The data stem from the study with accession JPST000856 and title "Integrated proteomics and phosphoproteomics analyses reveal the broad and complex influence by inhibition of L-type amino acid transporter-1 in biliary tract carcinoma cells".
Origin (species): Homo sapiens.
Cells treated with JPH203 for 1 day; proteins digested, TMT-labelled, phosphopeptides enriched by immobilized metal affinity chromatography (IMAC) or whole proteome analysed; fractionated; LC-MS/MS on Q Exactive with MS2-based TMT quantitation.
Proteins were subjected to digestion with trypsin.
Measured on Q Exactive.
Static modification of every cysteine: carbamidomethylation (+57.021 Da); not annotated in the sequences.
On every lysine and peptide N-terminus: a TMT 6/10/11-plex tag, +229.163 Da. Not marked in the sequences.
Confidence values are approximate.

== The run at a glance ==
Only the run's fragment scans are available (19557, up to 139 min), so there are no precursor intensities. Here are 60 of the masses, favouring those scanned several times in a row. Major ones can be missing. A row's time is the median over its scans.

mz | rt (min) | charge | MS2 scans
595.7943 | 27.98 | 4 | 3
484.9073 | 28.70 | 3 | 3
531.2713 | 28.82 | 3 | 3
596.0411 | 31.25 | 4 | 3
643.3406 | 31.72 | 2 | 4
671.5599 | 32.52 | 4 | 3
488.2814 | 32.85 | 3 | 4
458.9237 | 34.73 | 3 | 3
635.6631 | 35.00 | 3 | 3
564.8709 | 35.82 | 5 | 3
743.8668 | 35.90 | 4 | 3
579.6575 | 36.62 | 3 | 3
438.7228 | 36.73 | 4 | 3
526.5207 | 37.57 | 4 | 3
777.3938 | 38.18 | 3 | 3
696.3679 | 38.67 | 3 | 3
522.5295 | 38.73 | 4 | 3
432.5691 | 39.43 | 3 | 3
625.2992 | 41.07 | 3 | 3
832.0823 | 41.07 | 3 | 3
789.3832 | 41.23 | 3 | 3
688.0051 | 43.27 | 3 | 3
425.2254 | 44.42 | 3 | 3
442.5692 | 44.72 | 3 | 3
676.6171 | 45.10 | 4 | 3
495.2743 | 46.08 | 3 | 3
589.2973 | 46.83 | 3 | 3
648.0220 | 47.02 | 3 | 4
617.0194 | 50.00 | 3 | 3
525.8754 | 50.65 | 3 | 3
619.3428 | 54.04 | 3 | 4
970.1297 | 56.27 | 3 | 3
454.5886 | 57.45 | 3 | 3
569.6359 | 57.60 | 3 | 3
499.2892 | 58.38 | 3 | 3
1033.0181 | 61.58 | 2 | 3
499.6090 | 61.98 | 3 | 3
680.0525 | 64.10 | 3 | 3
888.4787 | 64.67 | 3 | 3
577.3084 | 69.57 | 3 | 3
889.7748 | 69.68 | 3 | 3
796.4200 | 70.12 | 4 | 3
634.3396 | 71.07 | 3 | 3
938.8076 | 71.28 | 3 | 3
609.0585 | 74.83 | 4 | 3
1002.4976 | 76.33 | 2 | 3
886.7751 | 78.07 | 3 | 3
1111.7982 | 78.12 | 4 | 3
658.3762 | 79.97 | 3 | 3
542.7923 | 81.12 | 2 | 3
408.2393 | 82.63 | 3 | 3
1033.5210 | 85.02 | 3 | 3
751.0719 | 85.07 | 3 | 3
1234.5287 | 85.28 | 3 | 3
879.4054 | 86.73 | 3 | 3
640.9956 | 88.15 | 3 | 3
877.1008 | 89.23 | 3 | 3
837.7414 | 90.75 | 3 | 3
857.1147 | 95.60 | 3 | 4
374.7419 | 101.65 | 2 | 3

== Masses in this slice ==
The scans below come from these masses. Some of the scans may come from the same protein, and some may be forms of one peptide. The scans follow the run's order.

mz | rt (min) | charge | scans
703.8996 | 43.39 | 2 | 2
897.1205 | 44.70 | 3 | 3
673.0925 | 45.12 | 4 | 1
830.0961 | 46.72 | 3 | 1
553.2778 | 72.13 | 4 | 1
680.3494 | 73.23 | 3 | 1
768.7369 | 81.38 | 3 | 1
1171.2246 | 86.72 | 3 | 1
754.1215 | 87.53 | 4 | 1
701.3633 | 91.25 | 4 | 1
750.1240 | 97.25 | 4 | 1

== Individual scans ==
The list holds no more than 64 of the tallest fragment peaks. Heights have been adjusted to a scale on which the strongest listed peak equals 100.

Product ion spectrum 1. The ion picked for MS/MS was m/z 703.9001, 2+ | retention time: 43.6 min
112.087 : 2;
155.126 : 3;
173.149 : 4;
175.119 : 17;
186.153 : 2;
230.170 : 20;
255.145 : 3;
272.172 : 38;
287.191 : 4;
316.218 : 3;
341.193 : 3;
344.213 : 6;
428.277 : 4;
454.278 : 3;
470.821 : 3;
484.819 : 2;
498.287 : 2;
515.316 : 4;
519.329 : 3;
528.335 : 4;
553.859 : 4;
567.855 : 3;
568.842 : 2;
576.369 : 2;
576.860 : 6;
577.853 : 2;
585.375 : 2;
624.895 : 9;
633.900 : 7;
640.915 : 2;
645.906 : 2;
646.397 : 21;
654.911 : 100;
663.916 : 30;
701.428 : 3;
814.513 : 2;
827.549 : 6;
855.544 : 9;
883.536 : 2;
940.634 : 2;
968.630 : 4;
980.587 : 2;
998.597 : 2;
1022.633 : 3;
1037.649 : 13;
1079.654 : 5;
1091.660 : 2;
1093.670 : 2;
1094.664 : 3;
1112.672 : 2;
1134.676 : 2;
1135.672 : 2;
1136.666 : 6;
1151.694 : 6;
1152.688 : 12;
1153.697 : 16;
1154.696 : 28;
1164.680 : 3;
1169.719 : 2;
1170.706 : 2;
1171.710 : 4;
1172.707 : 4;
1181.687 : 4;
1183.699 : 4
Marked peaks:
immonium R-17 112.087
y1 175.119
intact tag 230.170
y2-17 255.145
y2 272.172
b1 287.191
a2 316.218
y3-98 341.193
b2 344.213
b5^2+ 428.277
y4-98 454.278
b6^2+ 484.819
b4 498.287
b7-98^2+ 519.329
b8-98^2+ 567.855
p-98^2+ 654.911
a5 827.549
b5 855.544
a6 940.634
b6 968.630
y8-98 1022.633
b7-98 1037.649
Assignment: GGPGKLS[Phospho]PR
Confidence in the match: confident

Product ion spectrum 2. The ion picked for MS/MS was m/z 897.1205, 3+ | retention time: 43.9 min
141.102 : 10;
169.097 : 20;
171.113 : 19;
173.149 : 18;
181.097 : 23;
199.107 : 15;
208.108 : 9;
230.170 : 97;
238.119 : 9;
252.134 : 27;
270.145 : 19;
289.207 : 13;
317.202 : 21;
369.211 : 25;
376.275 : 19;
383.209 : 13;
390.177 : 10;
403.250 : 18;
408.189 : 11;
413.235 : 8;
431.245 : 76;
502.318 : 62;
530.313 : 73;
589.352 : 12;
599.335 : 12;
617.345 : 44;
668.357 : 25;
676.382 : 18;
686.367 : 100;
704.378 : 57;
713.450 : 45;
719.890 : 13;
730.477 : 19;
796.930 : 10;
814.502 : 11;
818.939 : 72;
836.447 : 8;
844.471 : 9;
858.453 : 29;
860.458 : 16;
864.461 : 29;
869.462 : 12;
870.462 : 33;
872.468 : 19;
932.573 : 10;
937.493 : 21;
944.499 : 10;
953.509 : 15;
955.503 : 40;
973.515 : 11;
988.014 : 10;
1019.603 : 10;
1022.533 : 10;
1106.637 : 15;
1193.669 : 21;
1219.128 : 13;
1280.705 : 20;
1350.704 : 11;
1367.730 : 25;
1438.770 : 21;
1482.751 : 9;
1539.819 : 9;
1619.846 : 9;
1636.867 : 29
Marked peaks:
internal PA-28 141.102
internal PA 169.097
internal PT-28 171.113
internal PT-18 181.097
internal PT 199.107
intact tag 230.170
internal PTA-18 252.134
internal PTA 270.145
a1 289.207
b1 317.202
y1 376.275
a2 403.250
b2-18 413.235
b2 431.245
a3 502.318
b3 530.313
a4 589.352
b4-18 599.335
b4 617.345
a5 676.382
b5-18 686.367
b5 704.378
y4-17 713.450
y12^2+ 719.890
y4 730.477
y5-17 814.502
y14^2+ 818.939
a7 844.471
y15-98^2+ 860.458
p-98^3+ 864.461
b7 872.468
y6 932.573
y17-98^2+ 944.499
b8-98 955.503
y18-98^2+ 988.014
y7 1019.603
y8 1106.637
y9 1193.669
y10 1280.705
y11-17 1350.704
y11 1367.730
y12 1438.770
y13 1539.819
y14-17 1619.846
y14 1636.867
Assignment: SNVSSPAT[Phospho]PTASSSSSTTPTRK
Confidence in the match: confident

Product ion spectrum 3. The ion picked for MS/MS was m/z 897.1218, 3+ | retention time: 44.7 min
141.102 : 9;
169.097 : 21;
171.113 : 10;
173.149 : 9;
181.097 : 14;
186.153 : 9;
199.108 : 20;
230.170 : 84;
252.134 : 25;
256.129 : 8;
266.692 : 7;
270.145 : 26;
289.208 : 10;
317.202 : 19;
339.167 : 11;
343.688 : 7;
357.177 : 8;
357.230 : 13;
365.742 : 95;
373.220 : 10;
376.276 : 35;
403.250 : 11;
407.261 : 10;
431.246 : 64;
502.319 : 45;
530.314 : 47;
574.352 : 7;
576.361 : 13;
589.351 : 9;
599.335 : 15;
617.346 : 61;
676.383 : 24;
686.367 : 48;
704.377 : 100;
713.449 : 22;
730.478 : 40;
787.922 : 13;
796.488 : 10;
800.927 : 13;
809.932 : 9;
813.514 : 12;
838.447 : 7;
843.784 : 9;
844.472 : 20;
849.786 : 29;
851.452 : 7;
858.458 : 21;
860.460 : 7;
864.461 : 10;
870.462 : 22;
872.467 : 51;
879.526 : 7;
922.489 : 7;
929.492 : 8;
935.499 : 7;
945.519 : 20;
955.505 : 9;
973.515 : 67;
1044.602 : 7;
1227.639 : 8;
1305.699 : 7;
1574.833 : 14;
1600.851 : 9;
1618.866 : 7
Same precursor as scan 2. A modification may sit on another residue here, which would move the fragments between the two sites. Recurring here: scan 2's b1, b2, b3, b4, b5, b7, y1 and y4.
Marked peaks:
internal PA-28 141.102
internal PA 169.097
internal TP-28 171.113
internal TP-18 181.097
internal TP 199.108
intact tag 230.170
internal PAT-18 252.134
internal SPA 256.129
y2^2+ 266.692
internal PAT 270.145
a1 289.208
b1 317.202
internal SPAT 357.177
y4-17^2+ 357.230
y4^2+ 365.742
y1 376.276
a2 403.250
y5-98^2+ 407.261
b2 431.246
a3 502.319
b3 530.314
a4 589.351
b4-18 599.335
b4 617.346
a5 676.383
b5-18 686.367
b5 704.377
y4-17 713.449
y4 730.478
y14-98^2+ 809.932
y5-98 813.514
a7 844.472
y15-98^2+ 860.460
p-98^3+ 864.461
b7 872.467
a8 945.519
b8-18 955.505
b8 973.515
y14-98 1618.866
Assignment: SNVSSPATPTASSSSSTT[Phospho]PTRK
Confidence in the match: fairly confident

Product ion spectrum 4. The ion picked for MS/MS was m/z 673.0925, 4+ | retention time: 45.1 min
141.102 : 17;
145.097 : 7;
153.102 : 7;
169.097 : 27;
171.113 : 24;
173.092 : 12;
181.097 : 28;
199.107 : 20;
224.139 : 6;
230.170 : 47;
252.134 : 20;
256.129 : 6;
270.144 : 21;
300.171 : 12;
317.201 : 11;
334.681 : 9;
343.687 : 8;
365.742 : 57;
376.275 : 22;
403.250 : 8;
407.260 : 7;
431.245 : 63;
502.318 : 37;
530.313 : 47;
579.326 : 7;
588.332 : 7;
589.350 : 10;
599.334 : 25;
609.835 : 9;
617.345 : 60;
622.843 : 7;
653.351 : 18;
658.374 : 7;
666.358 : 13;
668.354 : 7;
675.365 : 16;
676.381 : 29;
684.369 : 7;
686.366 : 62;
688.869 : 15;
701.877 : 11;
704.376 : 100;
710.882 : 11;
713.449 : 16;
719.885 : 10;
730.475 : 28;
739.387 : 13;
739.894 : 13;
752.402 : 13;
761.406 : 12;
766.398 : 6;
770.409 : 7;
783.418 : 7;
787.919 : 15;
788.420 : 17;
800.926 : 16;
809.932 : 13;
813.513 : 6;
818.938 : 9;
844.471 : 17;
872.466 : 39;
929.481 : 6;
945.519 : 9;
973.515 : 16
Same neutral mass as scan 2, at another charge. A modification may sit on another residue here, which would move the fragments between the two sites. The peaks in common include that scan's b1, b2, b3, b4, b5, b7, y1 and y4.
Marked peaks:
internal PA-28 141.102
internal AT-28 145.097
internal PA 169.097
internal TP-28 171.113
internal AT 173.092
internal TP-18 181.097
internal TP 199.107
intact tag 230.170
internal PAT-18 252.134
internal SPA 256.129
internal PAT 270.144
b1 317.201
y4^2+ 365.742
y1 376.275
a2 403.250
y5-98^2+ 407.260
b2 431.245
a3 502.318
b3 530.313
y9-98^2+ 588.332
a4 589.350
b4-18 599.334
b4 617.345
y11-98^2+ 675.365
a5 676.381
b5-18 686.366
b5 704.376
y12-98^2+ 710.882
y4-17 713.449
y4 730.475
y13-98^2+ 761.406
b6-18 783.418
y14-98^2+ 809.932
y5-98 813.513
a7 844.471
b7 872.466
a8 945.519
b8 973.515
Assignment: SNVSSPATPTASSSSSTT[Phospho]PTRK
Confidence in the match: fairly confident

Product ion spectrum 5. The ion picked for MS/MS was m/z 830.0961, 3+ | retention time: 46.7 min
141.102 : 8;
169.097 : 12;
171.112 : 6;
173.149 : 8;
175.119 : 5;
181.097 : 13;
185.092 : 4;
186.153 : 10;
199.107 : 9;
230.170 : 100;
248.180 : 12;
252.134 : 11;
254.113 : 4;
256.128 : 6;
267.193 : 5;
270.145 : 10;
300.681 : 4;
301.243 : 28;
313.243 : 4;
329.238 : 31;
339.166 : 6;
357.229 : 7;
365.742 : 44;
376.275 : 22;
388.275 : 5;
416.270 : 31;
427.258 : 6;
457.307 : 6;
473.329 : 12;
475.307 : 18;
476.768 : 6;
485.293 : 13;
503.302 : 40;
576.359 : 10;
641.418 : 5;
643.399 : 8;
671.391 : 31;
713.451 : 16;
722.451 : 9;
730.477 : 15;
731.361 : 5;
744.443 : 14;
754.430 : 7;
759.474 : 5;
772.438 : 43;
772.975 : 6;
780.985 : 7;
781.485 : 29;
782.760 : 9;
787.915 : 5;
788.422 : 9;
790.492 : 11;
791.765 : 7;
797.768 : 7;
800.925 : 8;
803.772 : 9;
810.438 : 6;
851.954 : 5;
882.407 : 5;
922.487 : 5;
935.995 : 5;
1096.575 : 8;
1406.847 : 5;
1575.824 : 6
Marked peaks:
internal PA-28 141.102
internal PA 169.097
internal TP-28 171.112
internal TP-18 181.097
internal SP 185.092
internal TP 199.107
intact tag 230.170
internal PAT-18 252.134
internal SPA 256.128
internal PAT 270.145
a1 301.243
b1 329.238
y4-17^2+ 357.229
y4^2+ 365.742
y1 376.275
a2 388.275
b2 416.270
a3 475.307
b3-18 485.293
b3 503.302
a5 643.399
b5 671.391
y4-17 713.451
y4 730.477
a6 744.443
b6-18 754.430
b6 772.438
Assignment: VSSPATPT[Phospho]ASSSSSTTPTRK
Confidence in the match: doubtful
Alternatives: VSSPATPTASSSSSTT[Phospho]PTRK [doubtful]; VSSPATPTAS[Phospho]SSSSTTPTRK [doubtful]; VSSPATPTASS[Phospho]SSSTTPTRK [doubtful]
Positional isomers that this scan does not fully resolve.

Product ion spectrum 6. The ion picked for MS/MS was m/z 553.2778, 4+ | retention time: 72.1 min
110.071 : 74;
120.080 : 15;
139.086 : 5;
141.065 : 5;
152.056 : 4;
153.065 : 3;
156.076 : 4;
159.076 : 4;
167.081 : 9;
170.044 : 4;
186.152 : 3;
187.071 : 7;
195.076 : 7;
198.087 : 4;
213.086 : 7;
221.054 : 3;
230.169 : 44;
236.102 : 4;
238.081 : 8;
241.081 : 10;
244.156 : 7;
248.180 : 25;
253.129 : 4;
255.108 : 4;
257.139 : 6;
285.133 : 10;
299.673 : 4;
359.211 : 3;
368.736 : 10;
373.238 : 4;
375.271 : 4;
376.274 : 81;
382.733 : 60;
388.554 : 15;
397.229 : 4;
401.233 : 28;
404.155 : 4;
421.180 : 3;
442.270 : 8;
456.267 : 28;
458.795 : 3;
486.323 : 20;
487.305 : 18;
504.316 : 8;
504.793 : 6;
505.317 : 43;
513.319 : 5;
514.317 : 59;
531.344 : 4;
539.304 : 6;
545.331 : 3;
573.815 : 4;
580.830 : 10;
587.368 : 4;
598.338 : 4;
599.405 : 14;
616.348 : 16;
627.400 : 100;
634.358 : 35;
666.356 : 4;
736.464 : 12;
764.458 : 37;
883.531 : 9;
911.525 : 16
Marked peaks:
immonium H 110.071
immonium F 120.080
internal GE-28 159.076
internal GE 187.071
intact tag 230.169
y2-18^2+ 244.156
internal HF-28 257.139
internal HF 285.133
a2 373.238
y1 376.274
b5^2+ 382.733
b2 401.233
b6^2+ 456.267
a3 486.323
y2-18 487.305
b7^2+ 504.793
y2 505.317
b3 514.317
b8-98^2+ 539.304
a4 599.405
y3-18 616.348
b4 627.400
y3 634.358
a5 736.464
b5 764.458
a6 883.531
b6 911.525
Assignment: GNLLHFPS[Phospho]SQGEEEK
Confidence in the match: leaning
Alternatives: GNLLHFPSS[Phospho]QGEEEK [doubtful]
Positional isomers that this scan does not fully resolve.

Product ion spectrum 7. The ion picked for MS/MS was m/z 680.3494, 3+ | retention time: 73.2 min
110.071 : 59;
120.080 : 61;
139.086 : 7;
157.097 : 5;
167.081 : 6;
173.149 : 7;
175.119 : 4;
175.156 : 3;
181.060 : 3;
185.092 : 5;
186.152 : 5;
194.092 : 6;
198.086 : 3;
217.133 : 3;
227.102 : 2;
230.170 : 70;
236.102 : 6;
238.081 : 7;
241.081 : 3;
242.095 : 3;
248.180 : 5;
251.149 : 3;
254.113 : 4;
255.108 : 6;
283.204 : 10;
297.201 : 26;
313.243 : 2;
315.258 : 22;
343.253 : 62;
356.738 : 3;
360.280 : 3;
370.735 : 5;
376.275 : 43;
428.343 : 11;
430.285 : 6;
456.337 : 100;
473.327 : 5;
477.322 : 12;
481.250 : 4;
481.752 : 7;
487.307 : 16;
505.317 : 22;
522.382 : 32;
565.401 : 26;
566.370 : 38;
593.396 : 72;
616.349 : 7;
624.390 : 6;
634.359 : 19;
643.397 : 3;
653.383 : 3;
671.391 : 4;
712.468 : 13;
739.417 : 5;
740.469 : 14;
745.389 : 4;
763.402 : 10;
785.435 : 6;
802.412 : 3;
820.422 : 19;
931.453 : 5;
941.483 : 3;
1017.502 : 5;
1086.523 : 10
Marked peaks:
immonium H 110.071
immonium F 120.080
internal PS-28 157.097
internal PS-18 167.081
internal PS 185.092
intact tag 230.170
internal LH 251.149
b3^2+ 297.201
a1 315.258
b1 343.253
b4^2+ 370.735
y1 376.275
a2 428.343
b2 456.337
y2-18 487.307
y2 505.317
a3 565.401
b3 593.396
y3-18 616.349
y3 634.359
a4 712.468
b4 740.469
y4-18 745.389
y4 763.402
y5-18 802.412
y5 820.422
y6-17 931.453
y7-98 1017.502
Assignment: LLHFPSS[Phospho]QGEEEK
Confidence in the match: leaning
Alternatives: LLHFPS[Phospho]SQGEEEK [doubtful]
Positional isomers that this scan does not fully resolve.

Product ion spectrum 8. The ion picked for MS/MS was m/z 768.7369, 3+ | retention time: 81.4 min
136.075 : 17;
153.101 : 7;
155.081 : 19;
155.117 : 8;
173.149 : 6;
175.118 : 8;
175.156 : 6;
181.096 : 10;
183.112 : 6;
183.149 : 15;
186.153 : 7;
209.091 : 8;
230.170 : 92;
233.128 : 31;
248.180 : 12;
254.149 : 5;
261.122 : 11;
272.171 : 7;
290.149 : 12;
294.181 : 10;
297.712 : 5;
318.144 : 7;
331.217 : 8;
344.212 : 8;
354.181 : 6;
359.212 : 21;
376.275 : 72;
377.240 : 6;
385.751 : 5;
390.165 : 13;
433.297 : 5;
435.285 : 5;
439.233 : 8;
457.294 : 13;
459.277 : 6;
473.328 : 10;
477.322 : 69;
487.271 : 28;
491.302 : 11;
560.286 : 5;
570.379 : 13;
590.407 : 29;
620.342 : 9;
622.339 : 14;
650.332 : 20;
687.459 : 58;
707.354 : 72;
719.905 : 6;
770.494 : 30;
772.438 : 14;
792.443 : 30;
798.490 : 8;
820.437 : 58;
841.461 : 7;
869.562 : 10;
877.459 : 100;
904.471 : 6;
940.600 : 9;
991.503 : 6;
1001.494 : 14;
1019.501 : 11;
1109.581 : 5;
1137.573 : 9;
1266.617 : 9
Marked peaks:
immonium Y 136.075
internal GP 155.081
intact tag 230.170
internal PY-28 233.128
internal PY 261.122
internal GPY 318.144
a1 331.217
b1 359.212
y1 376.275
y5-98^2+ 385.751
internal PYE 390.165
y6-98^2+ 435.285
a2 459.277
y2 477.322
b2 487.271
y3 590.407
a3 622.339
b3 650.332
y4 687.459
b4 707.354
y5-98 770.494
a5 792.443
b5 820.437
y6-98 869.562
b6 877.459
y7-98 940.600
a8 1109.581
b8 1137.573
b9 1266.617
Assignment: EQYGLGPYEAVT[Phospho]PLTK
Confidence in the match: confident

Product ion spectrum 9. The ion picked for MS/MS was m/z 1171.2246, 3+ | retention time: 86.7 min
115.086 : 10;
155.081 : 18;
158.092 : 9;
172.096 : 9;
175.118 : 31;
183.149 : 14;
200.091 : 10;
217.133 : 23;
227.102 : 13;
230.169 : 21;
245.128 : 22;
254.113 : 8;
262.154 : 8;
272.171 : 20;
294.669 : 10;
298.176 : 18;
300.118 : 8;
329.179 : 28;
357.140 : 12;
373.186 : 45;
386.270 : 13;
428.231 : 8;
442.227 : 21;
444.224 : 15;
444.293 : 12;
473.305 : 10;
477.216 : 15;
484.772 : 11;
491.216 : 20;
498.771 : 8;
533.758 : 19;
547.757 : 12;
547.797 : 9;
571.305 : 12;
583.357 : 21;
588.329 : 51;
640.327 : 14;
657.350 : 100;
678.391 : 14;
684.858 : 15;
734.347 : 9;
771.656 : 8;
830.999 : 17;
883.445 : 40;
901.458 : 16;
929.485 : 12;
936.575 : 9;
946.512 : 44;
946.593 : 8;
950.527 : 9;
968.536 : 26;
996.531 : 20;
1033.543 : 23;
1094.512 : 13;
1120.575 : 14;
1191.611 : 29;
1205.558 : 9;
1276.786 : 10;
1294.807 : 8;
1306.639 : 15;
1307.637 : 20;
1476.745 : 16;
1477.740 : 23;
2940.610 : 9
Marked peaks:
internal GP 155.081
y1-17 158.092
y1 175.118
internal PF-28 217.133
internal PE 227.102
intact tag 230.169
internal PF 245.128
b3^2+ 294.669
internal PSD 300.118
b4-98^2+ 329.179
internal GPSD 357.140
internal PFQ 373.186
b1 386.270
b6-98^2+ 442.227
internal PFQA 444.224
y4 444.293
b2 473.305
b6^2+ 491.216
b7-98^2+ 498.771
b7^2+ 547.757
b3-17 571.305
b3 588.329
b4-98 657.350
y6 678.391
b10-98^2+ 684.858
b6-98 883.445
y9-17 929.485
y9 946.512
b7-98 996.531
y10 1033.543
b7 1094.512
y11 1120.575
y12 1191.611
y13 1306.639
y13 M+1 1307.637
y15 1476.745
y15 M+1 1477.740
Assignment: RSDS[Phospho]PEIPFQAAAGPSDGLDASSPGNSFVGLR
Confidence in the match: confident

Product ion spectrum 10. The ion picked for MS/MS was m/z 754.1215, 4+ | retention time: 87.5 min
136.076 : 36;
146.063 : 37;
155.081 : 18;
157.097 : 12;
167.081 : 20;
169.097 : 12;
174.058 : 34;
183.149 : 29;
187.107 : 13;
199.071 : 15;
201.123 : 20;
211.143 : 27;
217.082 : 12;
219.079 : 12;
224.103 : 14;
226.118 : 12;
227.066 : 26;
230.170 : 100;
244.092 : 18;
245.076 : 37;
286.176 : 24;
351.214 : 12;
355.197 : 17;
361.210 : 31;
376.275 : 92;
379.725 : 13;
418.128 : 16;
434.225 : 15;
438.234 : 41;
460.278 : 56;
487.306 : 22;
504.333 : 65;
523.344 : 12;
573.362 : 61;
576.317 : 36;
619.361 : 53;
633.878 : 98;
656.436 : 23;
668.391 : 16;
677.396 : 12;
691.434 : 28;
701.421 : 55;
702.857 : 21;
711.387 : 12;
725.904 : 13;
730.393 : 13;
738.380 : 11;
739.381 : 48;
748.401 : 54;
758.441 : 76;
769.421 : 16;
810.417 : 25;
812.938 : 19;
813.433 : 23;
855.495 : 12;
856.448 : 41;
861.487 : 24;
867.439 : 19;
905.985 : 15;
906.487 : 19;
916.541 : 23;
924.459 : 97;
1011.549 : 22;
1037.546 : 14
Marked peaks:
intact tag 230.170
b1 361.210
y1 376.275
b2 460.278
y2-17 487.306
y2 504.333
b3 573.362
y3 619.361
b4 701.421
y10-18^2+ 702.857
y4-18 730.393
y11-18^2+ 738.380
y4 748.401
b5 758.441
b6 855.495
y5 861.487
b8-98 1011.549
Assignment: MVIQGPSS[Phospho]PQGEAM[Oxidation]VTDVLEDQK
Confidence in the match: leaning
Alternatives: MVIQGPS[Phospho]SPQGEAM[Oxidation]VTDVLEDQK [doubtful]; MVIQGPSSPQGEAM[Oxidation]VT[Phospho]DVLEDQK [doubtful]
Positional isomers that this scan does not fully resolve.

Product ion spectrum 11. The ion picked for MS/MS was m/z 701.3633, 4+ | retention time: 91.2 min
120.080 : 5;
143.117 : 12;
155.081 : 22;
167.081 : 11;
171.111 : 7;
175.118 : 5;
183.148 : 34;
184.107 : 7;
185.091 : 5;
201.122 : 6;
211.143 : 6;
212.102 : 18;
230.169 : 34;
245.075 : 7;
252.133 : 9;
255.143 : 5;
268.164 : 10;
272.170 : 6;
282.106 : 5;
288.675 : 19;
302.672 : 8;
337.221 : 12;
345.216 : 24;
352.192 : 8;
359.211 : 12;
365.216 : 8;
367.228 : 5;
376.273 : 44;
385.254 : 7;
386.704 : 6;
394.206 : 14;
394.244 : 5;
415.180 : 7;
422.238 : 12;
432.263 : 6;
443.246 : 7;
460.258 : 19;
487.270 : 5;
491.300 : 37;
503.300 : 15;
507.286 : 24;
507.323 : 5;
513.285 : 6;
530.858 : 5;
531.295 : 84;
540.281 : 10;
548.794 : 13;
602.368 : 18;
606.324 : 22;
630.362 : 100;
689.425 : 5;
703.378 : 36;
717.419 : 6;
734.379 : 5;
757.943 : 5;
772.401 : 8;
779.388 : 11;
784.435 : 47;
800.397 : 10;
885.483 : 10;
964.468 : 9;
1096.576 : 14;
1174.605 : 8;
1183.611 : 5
Marked peaks:
internal AV-28 143.117
internal PG 155.081
internal SP-18 167.081
internal AV 171.111
internal PL-28 183.148
internal PN-28 184.107
internal SP 185.091
internal IS 201.122
internal PL 211.143
internal PN 212.102
intact tag 230.169
internal ED 245.075
internal PGP 252.133
internal AVP 268.164
y4^2+ 352.192
b1 359.211
internal PGPL 365.216
y1 376.273
y5-98^2+ 386.704
internal GIED 415.180
internal PGPLG 422.238
a2 432.263
y6-98^2+ 443.246
b2 460.258
y2 491.300
a3 503.300
b3-18 513.285
b3 531.295
y8-98^2+ 548.794
a4 602.368
y3 606.324
b4 630.362
y4 703.378
y5-98 772.401
b6 784.435
y6-98 885.483
y8-98 1096.576
y9-98 1183.611
Assignment: ETAVPGPLGIEDISPNLS[Phospho]PDDK
Confidence in the match: confident

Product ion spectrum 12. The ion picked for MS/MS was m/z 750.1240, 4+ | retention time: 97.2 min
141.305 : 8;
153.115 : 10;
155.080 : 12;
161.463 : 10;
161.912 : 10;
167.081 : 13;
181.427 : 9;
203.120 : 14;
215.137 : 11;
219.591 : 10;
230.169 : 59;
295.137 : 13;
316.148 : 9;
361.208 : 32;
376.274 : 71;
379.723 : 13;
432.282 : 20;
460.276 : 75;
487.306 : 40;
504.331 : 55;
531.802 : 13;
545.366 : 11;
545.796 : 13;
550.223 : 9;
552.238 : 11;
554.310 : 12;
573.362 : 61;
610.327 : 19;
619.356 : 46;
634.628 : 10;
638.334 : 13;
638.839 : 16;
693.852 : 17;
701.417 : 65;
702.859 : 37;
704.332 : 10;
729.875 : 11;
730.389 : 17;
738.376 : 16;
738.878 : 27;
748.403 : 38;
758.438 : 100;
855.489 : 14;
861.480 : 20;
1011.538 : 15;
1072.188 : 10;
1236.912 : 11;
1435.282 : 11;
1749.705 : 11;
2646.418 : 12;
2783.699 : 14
Marked peaks:
internal GP 155.080
intact tag 230.169
internal VTD 316.148
b1 361.208
y1 376.274
a2 432.282
b2 460.276
y2-17 487.306
y2 504.331
a3 545.366
b3 573.362
y3 619.356
b4 701.417
y4-18 730.389
y4 748.403
b5 758.438
b6 855.489
y5 861.480
b8-98 1011.538
Assignment: MVIQGPSS[Phospho]PQGEAMVTDVLEDQK
Confidence in the match: leaning
Alternatives: MVIQGPS[Phospho]SPQGEAMVTDVLEDQK [doubtful]
Positional isomers that this scan does not fully resolve.

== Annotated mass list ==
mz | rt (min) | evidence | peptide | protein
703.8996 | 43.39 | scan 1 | GGPGKLS[Phospho]PR | TP53BP1
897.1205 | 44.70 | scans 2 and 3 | SNVSSPAT[Phospho]PTASSSSSTTPTRK | TP53BP1
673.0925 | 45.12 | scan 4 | SNVSSPATPTASSSSSTT[Phospho]PTRK | TP53BP1
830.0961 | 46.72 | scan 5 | VSSPATPT[Phospho]ASSSSSTTPTRK (only a guess) | TP53BP1, if the peptide is right
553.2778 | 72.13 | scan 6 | GNLLHFPS[Phospho]SQGEEEK (site uncertain) | TP53BP1
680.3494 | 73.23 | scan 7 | LLHFPSS[Phospho]QGEEEK (site uncertain) | TP53BP1
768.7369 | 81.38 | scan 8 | EQYGLGPYEAVT[Phospho]PLTK | TP53BP1
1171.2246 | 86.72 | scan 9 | RSDS[Phospho]PEIPFQAAAGPSDGLDASSPGNSFVGLR | TP53BP1
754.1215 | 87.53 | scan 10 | MVIQGPSS[Phospho]PQGEAM[Oxidation]VTDVLEDQK (site uncertain) | TP53BP1
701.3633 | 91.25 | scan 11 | ETAVPGPLGIEDISPNLS[Phospho]PDDK | TP53BP1
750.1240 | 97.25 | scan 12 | MVIQGPSS[Phospho]PQGEAMVTDVLEDQK (site uncertain) | TP53BP1

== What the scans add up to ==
- Scans 1, 2, 3, 4, 6, 7, 8, 9, 10, 11 and 12: 8 peptides of TP53-binding protein 1 (TP53BP1, Q12888). These scans cover residues 1060-1074, 1107-1129, 1356-1364, 1413-1434, 1459-1490, 1598-1613 and 1631-1652 of its 1972 residues. Scan 5 may belong here too.